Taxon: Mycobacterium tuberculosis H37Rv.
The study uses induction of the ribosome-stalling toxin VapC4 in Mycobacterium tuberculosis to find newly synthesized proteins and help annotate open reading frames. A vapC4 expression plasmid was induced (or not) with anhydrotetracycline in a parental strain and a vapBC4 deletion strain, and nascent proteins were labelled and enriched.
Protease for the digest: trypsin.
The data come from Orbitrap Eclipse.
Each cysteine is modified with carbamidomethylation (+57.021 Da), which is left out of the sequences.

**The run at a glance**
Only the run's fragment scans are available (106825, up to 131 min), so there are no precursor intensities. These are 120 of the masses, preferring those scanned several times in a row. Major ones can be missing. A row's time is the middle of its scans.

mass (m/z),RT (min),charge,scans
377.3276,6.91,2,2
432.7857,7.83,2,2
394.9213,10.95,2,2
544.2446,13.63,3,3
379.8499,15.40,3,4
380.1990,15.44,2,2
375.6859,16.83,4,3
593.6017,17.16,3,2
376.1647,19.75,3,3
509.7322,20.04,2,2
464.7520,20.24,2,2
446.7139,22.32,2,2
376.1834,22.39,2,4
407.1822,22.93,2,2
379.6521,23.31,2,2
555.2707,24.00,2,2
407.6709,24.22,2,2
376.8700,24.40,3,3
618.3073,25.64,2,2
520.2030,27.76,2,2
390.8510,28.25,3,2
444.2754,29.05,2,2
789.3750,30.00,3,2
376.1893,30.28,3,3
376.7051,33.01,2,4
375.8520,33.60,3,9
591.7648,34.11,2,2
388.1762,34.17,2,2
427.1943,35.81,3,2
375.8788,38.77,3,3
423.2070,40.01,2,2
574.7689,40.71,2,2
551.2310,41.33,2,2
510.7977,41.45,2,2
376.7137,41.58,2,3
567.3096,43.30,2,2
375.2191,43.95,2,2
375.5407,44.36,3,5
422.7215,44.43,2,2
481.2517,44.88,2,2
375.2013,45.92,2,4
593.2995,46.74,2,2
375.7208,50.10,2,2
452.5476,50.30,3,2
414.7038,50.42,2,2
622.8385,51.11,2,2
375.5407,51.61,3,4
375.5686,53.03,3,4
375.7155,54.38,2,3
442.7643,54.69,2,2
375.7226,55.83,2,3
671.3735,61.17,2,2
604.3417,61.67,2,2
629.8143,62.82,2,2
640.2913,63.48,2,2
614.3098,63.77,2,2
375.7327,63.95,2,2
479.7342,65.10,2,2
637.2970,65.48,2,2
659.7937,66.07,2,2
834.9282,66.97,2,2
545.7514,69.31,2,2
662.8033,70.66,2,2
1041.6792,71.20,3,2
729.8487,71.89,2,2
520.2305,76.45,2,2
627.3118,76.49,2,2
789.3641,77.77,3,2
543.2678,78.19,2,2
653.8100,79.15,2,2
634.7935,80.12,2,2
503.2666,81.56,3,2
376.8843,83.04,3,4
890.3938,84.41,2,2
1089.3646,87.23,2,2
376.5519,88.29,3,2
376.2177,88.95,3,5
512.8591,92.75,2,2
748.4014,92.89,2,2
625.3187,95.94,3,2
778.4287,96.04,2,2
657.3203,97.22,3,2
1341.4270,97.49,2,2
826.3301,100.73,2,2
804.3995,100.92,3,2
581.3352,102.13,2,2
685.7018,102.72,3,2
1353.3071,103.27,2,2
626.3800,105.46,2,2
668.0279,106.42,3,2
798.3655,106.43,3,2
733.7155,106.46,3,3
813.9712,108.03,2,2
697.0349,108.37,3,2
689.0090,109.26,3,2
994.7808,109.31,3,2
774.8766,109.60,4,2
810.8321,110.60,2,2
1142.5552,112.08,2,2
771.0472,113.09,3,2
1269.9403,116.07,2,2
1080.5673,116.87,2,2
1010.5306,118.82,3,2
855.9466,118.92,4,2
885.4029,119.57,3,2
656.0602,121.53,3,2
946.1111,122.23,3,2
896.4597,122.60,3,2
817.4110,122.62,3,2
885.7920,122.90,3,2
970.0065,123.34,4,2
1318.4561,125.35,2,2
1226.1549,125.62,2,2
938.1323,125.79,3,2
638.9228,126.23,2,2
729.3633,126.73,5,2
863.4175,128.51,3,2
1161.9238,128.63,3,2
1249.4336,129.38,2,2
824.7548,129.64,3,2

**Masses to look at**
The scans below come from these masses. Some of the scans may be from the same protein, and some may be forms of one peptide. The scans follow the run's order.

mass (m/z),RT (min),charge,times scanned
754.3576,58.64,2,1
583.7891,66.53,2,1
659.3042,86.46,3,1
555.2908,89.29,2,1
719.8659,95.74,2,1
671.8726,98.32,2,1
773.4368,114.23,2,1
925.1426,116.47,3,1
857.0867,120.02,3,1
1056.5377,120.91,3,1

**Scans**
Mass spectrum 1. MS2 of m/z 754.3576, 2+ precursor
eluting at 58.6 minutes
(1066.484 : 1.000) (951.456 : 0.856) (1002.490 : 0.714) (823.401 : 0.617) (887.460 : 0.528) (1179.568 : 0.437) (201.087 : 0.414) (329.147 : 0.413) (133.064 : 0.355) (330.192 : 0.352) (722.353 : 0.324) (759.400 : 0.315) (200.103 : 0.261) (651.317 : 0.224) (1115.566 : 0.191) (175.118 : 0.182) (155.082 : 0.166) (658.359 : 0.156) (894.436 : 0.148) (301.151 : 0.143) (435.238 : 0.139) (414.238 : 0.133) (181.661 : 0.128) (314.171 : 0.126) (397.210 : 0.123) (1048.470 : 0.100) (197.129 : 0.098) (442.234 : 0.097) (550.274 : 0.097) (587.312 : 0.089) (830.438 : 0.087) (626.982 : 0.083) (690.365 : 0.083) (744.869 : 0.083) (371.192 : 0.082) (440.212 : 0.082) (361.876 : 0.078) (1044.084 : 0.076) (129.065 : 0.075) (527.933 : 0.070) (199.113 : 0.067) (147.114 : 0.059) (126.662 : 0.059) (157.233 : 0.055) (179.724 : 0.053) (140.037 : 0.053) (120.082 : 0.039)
Interpretation: GAAELDGATATDM[+15.9949]LR
Match probability: 99%
Annotated peaks: 175.12 y1 | 435.24 y3 | 550.27 y4 | 651.32 y5 | 722.35 y6 | 823.40 y7 | 894.44 y8 | 951.46 y9 | 1066.48 y10 | 1179.57 y11 | 129.07 b2 | 200.10 b3 | 329.15 b4 | 442.23 b5 | 587.31 y5-CH4SO | 759.40 y7-CH4SO | 830.44 y8-CH4SO | 887.46 y9-CH4SO | 1002.49 y10-CH4SO | 1048.47 y10-H2O | 1115.57 y11-CH4SO | 301.15 a4 | 414.24 a5 | 201.09 AE internal | 314.17 AEL internal

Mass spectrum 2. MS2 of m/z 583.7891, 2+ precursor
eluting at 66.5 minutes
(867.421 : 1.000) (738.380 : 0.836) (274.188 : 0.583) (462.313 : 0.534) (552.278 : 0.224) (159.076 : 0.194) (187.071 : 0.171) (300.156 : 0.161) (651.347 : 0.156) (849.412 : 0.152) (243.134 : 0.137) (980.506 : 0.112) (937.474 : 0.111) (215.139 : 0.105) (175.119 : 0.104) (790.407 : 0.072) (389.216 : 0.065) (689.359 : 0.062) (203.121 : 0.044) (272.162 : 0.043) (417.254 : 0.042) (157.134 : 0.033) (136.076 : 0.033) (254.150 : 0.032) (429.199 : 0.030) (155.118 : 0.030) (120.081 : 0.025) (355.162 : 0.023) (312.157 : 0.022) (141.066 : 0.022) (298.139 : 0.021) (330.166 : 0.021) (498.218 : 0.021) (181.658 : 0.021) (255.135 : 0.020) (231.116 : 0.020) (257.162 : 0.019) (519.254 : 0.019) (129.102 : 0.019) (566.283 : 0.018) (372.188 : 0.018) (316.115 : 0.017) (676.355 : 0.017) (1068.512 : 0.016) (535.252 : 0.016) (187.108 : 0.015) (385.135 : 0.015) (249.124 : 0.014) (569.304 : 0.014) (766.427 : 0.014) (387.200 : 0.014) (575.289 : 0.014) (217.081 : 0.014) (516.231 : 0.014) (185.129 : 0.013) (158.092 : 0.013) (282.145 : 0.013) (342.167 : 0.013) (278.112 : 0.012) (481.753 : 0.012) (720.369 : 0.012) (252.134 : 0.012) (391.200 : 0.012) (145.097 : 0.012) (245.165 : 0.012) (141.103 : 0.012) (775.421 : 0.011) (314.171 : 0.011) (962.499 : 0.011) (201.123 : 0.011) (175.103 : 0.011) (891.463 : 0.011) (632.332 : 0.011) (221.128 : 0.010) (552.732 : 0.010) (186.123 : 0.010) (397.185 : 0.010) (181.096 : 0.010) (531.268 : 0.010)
Interpretation: DAIESVYDVR
Match probability: 99%
Annotated peaks: 175.12 y1 | 274.19 y2 | 389.22 y3 | 552.28 y4 | 651.35 y5 | 738.38 y6 | 867.42 y7 | 980.51 y8 | 187.07 b2 | 300.16 b3 | 429.20 b4 | 516.23 b5 | 158.09 y1-NH3 | 257.16 y2-NH3 | 372.19 y3-NH3 | 535.25 y4-NH3 | 720.37 y6-H2O | 849.41 y7-H2O | 962.50 y8-H2O | 481.75 y8-H2O++ | 282.15 b3-H2O | 498.22 b5-H2O | 159.08 a2 | 272.16 a3 | 157.13 AI-CO internal | 185.13 AI internal | 187.11 SV internal | 215.14 IE-CO internal | 217.08 ES internal | 243.13 IE internal | 312.16 IES-H2O internal | 314.17 AIE internal | 330.17 IES internal | 136.08 immonium Y

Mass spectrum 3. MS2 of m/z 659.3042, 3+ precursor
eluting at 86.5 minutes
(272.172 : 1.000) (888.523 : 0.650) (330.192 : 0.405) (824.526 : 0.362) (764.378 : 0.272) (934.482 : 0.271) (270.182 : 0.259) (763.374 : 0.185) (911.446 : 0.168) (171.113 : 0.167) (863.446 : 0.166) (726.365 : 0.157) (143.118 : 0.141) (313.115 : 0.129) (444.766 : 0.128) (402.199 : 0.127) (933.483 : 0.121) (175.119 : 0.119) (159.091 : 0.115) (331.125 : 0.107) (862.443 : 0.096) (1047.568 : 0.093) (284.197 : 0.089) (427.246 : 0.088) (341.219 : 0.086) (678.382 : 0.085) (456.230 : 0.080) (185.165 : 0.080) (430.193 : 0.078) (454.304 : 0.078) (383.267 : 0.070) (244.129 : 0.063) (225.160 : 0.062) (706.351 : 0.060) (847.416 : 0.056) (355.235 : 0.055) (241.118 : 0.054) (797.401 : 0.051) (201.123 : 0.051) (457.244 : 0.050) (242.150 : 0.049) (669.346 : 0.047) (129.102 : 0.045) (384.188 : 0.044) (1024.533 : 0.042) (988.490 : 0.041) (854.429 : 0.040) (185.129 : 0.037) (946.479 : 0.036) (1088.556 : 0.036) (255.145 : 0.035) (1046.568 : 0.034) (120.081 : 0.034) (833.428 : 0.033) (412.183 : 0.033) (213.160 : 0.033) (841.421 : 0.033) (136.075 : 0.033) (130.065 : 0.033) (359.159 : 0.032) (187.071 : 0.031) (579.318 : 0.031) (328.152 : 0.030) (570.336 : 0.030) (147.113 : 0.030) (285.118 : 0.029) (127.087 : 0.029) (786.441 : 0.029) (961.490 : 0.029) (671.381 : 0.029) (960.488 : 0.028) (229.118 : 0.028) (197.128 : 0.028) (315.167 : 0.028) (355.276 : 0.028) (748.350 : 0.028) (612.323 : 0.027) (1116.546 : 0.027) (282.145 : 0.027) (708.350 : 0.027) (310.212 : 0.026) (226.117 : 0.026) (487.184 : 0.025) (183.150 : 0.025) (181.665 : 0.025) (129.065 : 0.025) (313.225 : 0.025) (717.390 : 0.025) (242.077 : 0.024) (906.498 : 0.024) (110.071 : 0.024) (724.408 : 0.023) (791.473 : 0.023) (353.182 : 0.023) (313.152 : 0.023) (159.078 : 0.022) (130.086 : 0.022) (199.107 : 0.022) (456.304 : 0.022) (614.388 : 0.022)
Interpretation: WTDETFGDIGGAGGGVSGHR
Match probability: 90%
Annotated peaks: 175.12 y1 | 456.23 y4 | 612.32 y6 | 669.35 y7 | 726.37 y8 | 797.40 y9 | 854.43 y10 | 911.45 y11 | 1024.53 y12 | 708.35 y8-H2O | 110.07 immonium H | 120.08 immonium F | 159.09 immonium W
Likely co-fragmented peptide: AVVIAVGGVYDPR, charge 2, m/z 658.37; its peaks: 171.11 b2 | 270.18 b3 | 272.17 y2 | 383.27 b4 | 454.30 b5 | 706.35 y6 | 763.37 y7 | 862.44 y8 | 933.48 y9 | 1046.57 y10

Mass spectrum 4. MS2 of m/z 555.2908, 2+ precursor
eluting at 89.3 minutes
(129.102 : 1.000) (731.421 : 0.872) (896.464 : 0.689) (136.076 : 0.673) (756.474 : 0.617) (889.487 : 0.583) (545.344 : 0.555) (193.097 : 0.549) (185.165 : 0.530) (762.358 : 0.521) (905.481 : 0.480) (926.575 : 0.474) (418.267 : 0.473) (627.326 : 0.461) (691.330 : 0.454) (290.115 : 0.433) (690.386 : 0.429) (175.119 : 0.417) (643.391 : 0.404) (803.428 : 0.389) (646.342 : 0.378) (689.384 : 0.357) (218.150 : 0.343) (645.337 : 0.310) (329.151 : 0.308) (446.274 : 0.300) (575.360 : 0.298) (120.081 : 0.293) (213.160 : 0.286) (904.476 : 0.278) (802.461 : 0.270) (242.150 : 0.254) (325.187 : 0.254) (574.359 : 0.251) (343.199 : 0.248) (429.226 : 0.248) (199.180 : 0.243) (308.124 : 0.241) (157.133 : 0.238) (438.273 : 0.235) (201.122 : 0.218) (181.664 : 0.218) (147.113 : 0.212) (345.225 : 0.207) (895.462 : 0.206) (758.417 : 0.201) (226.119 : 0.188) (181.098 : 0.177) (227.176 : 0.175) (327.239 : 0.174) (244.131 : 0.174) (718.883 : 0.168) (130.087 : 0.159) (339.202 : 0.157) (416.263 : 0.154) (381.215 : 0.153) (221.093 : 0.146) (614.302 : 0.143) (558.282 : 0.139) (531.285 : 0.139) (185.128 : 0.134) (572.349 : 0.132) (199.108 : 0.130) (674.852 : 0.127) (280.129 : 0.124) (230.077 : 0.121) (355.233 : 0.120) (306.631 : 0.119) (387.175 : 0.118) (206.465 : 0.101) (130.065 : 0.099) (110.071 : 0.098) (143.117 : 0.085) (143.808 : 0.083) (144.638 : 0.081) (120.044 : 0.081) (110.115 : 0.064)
Interpretation: GYSAWVTGLR
Match probability: 99%
Annotated peaks: 175.12 y1 | 345.23 y3 | 446.27 y4 | 545.34 y5 | 731.42 y6 | 802.46 y7 | 889.49 y8 | 221.09 b2 | 308.12 b3 | 290.12 b3-H2O | 193.10 a2 | 280.13 a3 | 136.08 immonium Y

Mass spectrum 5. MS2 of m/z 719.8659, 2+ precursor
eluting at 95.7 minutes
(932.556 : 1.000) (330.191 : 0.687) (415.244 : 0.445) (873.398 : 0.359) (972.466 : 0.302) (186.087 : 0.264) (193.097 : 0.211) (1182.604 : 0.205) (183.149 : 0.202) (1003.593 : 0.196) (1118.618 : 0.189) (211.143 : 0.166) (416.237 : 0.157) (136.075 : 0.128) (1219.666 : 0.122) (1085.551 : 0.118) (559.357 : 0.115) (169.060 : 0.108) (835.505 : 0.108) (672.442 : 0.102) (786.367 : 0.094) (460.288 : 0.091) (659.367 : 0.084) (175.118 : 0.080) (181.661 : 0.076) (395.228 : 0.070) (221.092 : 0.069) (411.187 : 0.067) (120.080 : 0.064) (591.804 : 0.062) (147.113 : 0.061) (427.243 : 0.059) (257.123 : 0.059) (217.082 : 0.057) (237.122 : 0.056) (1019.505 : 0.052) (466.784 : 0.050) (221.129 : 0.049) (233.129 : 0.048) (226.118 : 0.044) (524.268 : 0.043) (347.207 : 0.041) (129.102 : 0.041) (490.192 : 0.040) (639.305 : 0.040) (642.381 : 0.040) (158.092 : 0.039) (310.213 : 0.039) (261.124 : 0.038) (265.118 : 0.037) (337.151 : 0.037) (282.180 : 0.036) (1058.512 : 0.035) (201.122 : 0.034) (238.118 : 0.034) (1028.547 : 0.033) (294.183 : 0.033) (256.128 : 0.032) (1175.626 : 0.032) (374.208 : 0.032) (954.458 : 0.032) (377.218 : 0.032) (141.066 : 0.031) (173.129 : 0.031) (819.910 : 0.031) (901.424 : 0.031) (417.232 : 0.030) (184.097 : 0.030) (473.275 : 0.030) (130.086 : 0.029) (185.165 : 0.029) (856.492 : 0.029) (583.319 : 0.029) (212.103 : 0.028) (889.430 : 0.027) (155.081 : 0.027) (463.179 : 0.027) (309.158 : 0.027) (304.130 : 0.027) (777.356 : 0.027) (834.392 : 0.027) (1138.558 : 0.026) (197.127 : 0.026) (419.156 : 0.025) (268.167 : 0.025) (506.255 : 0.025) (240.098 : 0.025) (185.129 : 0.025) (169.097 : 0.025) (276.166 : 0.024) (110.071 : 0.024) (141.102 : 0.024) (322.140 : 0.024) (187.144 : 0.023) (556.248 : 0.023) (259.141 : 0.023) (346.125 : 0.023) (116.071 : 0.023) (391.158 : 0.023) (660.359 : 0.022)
Interpretation: ANAPLVSFDETFK
Match probability: 99%
Annotated peaks: 147.11 y1 | 294.18 y2 | 395.23 y3 | 524.27 y4 | 639.31 y5 | 786.37 y6 | 873.40 y7 | 972.47 y8 | 1085.55 y9 | 1182.60 y10 | 591.80 y10++ | 186.09 b2 | 257.12 b3 | 129.10 y1-H2O | 130.09 y1-NH3 | 377.22 y3-H2O | 506.26 y4-H2O | 954.46 y8-H2O | 169.06 b2-NH3 | 240.10 b3-NH3 | 337.15 b4-NH3 | 158.09 a2 | 282.18 APL internal | 310.21 PLV internal | 346.13 DET internal | 120.08 immonium F
Likely co-fragmented peptide: GYTDAPYLVLATR, charge 2, m/z 720.38; its peaks: 175.12 y1 | 221.09 b2 | 276.17 y2 | 322.14 b3 | 460.29 y4 | 559.36 y5 | 672.44 y6 | 835.51 y7 | 932.56 y8 | 1003.59 y9 | 1118.62 y10 | 1219.67 y11

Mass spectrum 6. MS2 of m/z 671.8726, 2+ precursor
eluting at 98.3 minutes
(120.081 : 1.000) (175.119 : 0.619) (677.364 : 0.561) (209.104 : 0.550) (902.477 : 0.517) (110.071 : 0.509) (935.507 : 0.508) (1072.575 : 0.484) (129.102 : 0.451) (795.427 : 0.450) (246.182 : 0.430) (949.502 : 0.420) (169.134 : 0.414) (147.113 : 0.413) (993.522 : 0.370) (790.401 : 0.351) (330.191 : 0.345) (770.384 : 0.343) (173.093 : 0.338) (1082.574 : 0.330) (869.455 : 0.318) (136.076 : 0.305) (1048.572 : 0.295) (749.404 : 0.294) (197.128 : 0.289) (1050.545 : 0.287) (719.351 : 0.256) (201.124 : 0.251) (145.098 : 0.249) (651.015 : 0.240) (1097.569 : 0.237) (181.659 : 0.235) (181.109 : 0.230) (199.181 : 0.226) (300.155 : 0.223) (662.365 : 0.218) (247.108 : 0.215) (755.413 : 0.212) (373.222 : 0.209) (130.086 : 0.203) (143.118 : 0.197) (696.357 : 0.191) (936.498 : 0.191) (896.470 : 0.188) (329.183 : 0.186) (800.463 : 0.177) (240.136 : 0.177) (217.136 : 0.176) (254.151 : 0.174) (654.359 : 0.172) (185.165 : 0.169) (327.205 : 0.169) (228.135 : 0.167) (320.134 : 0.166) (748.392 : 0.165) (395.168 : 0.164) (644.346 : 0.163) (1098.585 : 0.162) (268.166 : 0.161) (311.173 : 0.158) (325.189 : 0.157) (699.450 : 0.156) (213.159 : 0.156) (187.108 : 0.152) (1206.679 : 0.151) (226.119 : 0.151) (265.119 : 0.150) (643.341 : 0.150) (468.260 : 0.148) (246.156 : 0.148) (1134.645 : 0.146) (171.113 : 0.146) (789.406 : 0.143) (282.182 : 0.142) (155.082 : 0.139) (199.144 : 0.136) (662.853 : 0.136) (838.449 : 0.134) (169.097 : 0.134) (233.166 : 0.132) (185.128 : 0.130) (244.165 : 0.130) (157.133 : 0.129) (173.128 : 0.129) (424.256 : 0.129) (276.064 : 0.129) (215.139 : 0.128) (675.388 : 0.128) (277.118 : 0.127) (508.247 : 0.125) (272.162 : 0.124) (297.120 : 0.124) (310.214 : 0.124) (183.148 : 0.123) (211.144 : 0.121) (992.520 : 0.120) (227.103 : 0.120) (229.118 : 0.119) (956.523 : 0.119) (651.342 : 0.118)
Interpretation: HAEGIYVVIDVK
Match probability: 99%
Annotated peaks: 147.11 y1 | 246.18 y2 | 1134.65 y10 | 209.10 b2 | 395.17 b4 | 508.25 b5 | 770.38 b7 | 869.46 b8 | 1097.57 b10 | 129.10 y1-H2O | 130.09 y1-NH3 | 320.13 b3-H2O | 181.11 a2 | 110.07 immonium H | 136.08 immonium Y
Likely co-fragmented peptide: TAVGLFDVSHLGK, charge 2, m/z 672.37; its peaks: 173.09 b2 | 272.16 b3 | 329.18 b4 | 902.48 y8 | 1072.58 y10

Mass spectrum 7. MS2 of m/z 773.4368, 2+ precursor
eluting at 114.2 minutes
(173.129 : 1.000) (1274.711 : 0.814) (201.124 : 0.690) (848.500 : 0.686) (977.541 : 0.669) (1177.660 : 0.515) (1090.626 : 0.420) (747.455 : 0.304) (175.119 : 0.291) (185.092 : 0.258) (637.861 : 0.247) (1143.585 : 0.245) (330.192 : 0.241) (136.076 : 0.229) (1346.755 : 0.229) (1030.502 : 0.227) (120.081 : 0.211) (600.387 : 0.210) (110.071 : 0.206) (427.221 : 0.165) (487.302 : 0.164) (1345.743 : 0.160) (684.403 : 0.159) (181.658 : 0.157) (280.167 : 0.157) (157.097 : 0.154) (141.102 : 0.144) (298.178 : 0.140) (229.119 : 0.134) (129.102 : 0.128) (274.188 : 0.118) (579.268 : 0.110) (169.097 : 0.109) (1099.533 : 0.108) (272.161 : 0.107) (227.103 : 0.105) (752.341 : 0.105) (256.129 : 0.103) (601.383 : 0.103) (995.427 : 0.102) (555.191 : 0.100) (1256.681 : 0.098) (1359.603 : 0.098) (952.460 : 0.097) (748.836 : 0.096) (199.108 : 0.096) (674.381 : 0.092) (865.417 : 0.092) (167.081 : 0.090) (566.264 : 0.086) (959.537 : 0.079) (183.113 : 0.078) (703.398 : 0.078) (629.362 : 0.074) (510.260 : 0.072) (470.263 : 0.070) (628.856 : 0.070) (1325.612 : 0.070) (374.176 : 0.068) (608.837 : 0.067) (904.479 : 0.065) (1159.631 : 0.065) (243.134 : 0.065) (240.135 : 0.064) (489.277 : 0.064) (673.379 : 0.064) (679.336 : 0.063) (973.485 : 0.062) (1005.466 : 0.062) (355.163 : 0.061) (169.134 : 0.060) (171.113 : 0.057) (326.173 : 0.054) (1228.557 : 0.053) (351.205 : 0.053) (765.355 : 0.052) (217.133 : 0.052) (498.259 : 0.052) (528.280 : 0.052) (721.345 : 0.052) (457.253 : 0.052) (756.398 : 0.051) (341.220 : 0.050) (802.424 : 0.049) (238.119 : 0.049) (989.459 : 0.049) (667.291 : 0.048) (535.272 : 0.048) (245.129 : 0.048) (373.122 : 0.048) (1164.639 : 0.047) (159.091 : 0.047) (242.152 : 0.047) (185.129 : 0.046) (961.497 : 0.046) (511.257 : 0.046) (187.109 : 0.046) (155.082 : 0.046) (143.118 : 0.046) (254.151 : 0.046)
Interpretation: TVAPSLETFLNVVR
Match probability: 99%
Annotated peaks: 175.12 y1 | 274.19 y2 | 487.30 y4 | 600.39 y5 | 747.46 y6 | 848.50 y7 | 977.54 y8 | 489.28 y8++ | 1090.63 y9 | 1177.66 y10 | 1274.71 y11 | 637.86 y11++ | 1345.74 y12 | 673.38 y12++ | 201.12 b2 | 272.16 b3 | 959.54 y8-H2O | 628.86 y11-H2O++ | 183.11 b2-H2O | 254.15 b3-H2O | 351.21 b4-H2O | 173.13 a2 | 141.10 AP-CO internal | 143.12 VA-CO internal | 157.10 PS-CO internal | 167.08 PS-H2O internal | 169.10 AP internal | 171.11 VA internal | 185.09 PS internal | 238.12 APS-H2O internal | 243.13 LE internal | 256.13 APS internal | 280.17 PSL-H2O internal | 298.18 PSL internal | 427.22 PSLE internal | 120.08 immonium F | 629.36 y11-H2O++ M+1 | 1346.76 y12 M+1

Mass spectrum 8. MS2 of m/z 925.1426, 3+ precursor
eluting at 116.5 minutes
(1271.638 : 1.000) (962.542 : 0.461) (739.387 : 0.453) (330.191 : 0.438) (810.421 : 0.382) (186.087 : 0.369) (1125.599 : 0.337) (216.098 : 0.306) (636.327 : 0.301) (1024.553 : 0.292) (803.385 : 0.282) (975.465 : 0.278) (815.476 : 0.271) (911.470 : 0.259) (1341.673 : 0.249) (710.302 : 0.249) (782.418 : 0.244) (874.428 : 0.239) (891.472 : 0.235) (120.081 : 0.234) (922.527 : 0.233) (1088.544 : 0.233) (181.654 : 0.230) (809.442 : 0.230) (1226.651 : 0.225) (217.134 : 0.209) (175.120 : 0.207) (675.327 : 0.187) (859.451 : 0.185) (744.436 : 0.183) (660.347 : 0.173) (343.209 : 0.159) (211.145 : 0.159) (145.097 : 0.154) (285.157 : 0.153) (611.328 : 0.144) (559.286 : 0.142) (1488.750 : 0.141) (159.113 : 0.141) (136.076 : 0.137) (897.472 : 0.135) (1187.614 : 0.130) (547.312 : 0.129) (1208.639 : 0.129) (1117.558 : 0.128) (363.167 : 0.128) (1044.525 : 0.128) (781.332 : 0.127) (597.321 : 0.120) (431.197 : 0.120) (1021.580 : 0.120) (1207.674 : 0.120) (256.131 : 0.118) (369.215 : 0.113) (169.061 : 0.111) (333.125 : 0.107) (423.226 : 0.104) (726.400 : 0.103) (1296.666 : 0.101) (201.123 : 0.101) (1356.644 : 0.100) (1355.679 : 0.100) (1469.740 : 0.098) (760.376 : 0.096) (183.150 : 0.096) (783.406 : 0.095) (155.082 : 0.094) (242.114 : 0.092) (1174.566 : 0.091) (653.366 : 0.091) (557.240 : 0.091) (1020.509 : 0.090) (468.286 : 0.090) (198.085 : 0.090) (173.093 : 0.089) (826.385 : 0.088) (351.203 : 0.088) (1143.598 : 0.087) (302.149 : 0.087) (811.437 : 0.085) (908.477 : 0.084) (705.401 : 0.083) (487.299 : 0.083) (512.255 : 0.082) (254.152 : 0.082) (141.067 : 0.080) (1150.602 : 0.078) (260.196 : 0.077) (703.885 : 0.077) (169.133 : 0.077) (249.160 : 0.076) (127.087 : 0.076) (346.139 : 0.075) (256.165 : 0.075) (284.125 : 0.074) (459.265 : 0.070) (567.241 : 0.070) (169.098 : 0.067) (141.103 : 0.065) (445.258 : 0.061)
Interpretation: SVMDAALLLDATTTVPGPEGEFVAAAAR
Match probability: 90%
Annotated peaks: 175.12 y1 | 459.27 y5 | 705.40 y7 | 891.47 y9 | 1020.51 y10 | 1117.56 y11 | 559.29 y11++ | 1174.57 y12 | 1271.64 y13 | 636.33 y13++ | 874.43 y9-NH3 | 169.10 b2-H2O | 557.24 b6-H2O | 783.41 b8-H2O | 159.11 a2 | 120.08 immonium F
Likely co-fragmented peptide: ANVPASLVEYVIM[+15.9949]GQVLTAGAGQM[+15.9949]PAR, charge 3, m/z 925.81; its peaks: 186.09 b2 | 285.16 b3 | 343.21 y3 | 653.37 b7 | 675.33 y6 | 803.39 y8 | 975.47 y10 | 1088.54 y11 | 1143.60 b11 | 1187.61 y12

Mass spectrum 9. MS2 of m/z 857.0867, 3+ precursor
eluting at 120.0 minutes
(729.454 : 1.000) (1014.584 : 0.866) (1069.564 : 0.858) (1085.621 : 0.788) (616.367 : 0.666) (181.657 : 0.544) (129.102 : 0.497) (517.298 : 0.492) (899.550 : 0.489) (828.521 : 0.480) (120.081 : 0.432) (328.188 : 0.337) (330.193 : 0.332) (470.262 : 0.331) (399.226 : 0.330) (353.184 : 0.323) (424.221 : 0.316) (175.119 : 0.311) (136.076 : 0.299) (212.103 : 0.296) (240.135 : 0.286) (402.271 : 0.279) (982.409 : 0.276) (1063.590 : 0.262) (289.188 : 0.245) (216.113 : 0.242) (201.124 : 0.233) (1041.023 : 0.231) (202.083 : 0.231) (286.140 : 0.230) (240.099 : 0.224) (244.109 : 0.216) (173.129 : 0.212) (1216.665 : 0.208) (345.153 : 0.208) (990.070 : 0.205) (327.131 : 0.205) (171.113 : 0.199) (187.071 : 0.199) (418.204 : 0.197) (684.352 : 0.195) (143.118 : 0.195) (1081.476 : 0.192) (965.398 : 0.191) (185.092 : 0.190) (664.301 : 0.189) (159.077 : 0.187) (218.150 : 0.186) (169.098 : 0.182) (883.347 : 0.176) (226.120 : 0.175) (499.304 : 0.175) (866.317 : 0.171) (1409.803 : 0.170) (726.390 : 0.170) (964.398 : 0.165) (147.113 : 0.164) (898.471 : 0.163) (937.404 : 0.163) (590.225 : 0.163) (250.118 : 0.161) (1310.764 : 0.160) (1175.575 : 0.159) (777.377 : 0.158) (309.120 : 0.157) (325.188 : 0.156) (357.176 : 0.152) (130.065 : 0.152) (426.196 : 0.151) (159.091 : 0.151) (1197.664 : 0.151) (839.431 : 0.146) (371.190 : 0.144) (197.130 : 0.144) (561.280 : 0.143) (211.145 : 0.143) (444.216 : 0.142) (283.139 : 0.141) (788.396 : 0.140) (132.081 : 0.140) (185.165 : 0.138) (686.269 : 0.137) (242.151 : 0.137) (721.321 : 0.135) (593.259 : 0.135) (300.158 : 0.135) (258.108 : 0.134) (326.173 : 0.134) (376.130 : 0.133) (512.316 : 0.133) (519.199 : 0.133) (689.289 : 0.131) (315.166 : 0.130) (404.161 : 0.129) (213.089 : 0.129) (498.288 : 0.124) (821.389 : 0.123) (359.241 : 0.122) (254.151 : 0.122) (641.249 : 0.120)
Interpretation: GWTTCNYVVASNMADAVLVDLAAK
Match probability: 99%
Annotated peaks: 147.11 y1 | 218.15 y2 | 289.19 y3 | 402.27 y4 | 517.30 y5 | 616.37 y6 | 729.45 y7 | 828.52 y8 | 899.55 y9 | 1014.58 y10 | 1085.62 y11 | 1216.67 y12 | 244.11 b2 | 345.15 b3 | 883.35 b7 | 982.41 b8 | 1081.48 b9 | 129.10 y1-H2O | 201.12 y2-NH3 | 866.32 b7-NH3 | 964.40 b8-H2O | 216.11 a2 | 258.11 ADA internal | 286.14 DAV internal | 300.16 DLA internal | 328.19 LVD internal | 357.18 ADAV internal | 371.19 DLAA internal | 376.13 TCN internal | 399.23 DAVL internal | 404.16 ASNM internal | 136.08 immonium Y | 159.09 immonium W | 965.40 b8-H2O M+1

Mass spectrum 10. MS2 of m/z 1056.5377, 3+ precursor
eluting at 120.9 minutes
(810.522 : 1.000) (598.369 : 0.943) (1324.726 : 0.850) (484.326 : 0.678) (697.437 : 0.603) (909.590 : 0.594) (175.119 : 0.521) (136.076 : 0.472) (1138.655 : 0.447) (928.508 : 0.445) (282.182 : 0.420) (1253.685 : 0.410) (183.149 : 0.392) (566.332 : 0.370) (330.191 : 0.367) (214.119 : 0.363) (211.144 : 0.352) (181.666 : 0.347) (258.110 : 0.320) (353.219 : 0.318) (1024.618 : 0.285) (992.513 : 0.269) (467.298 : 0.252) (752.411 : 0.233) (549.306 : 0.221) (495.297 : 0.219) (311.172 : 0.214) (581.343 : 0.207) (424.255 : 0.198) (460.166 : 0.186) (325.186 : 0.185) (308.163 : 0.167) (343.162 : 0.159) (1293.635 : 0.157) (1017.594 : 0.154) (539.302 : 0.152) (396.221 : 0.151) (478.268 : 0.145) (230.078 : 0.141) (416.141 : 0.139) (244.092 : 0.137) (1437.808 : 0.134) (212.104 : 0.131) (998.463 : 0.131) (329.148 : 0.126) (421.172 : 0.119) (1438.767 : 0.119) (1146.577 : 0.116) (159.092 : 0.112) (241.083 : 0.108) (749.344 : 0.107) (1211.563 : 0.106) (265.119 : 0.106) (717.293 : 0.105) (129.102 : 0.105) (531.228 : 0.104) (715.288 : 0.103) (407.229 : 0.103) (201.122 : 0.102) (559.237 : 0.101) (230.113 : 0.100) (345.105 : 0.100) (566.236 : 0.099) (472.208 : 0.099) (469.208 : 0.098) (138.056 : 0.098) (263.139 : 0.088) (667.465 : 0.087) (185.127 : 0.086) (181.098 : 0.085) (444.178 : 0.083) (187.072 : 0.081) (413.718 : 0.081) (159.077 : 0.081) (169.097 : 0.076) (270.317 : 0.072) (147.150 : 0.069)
Interpretation: VNPLAAWTDQDVQEYIADNDVLVNPLVR
Match probability: 99%
Annotated peaks: 175.12 y1 | 484.33 y4 | 598.37 y5 | 697.44 y6 | 810.52 y7 | 909.59 y8 | 1024.62 y9 | 1138.66 y10 | 1253.69 y11 | 1324.73 y12 | 1437.81 y13 | 214.12 b2 | 311.17 b3 | 424.26 b4 | 495.30 b5 | 566.33 b6 | 752.41 b7 | 1211.56 b11 | 467.30 y4-NH3 | 581.34 y5-NH3 | 407.23 b4-NH3 | 478.27 b5-NH3 | 549.31 b6-NH3 | 159.08 AD-CO internal | 183.15 PL-CO internal | 187.07 AD internal | 211.14 PL internal | 212.10 NP internal | 230.08 DN internal | 230.11 QE-CO internal | 244.09 DQ internal | 258.11 QE internal | 282.18 PLA internal | 325.19 NPL internal | 329.15 NDV internal | 343.16 QDV internal | 345.11 DND internal | 353.22 PLAA internal | 416.14 ADND internal | 421.17 QEY internal | 460.17 TDQD internal | 472.21 DVQE internal | 539.30 PLAAW internal | 136.08 immonium Y | 159.09 immonium W

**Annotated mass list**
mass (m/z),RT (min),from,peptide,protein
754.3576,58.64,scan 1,GAAELDGATATDM[+15.9949]LR,cysH
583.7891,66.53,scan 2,DAIESVYDVR,cysH
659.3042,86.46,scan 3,WTDETFGDIGGAGGGVSGHR,cysH
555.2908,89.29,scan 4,GYSAWVTGLR,cysH
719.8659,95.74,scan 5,ANAPLVSFDETFK,cysH
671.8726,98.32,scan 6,HAEGIYVVIDVK,rpsF
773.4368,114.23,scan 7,TVAPSLETFLNVVR,rpsF
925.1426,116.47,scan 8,SVMDAALLLDATTTVPGPEGEFVAAAAR,amiB2
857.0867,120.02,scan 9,GWTTCNYVVASNMADAVLVDLAAK,cysH
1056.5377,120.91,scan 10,VNPLAAWTDQDVQEYIADNDVLVNPLVR,cysH

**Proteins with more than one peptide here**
- Scans 1, 2, 3, 4, 5, 9 and 10: 7 peptides of Adenosine 5'-phosphosulfate reductase (cysH, P9WIK3). These scans cover residues 20-78, 102-111, 155-164, 172-184 and 188-215 of its 254 residues.
- Scans 6 and 7: 2 peptides of Small ribosomal subunit protein bS6 (rpsF, P9WH31). These scans cover residues 18-31 and 55-66 of its 96 residues.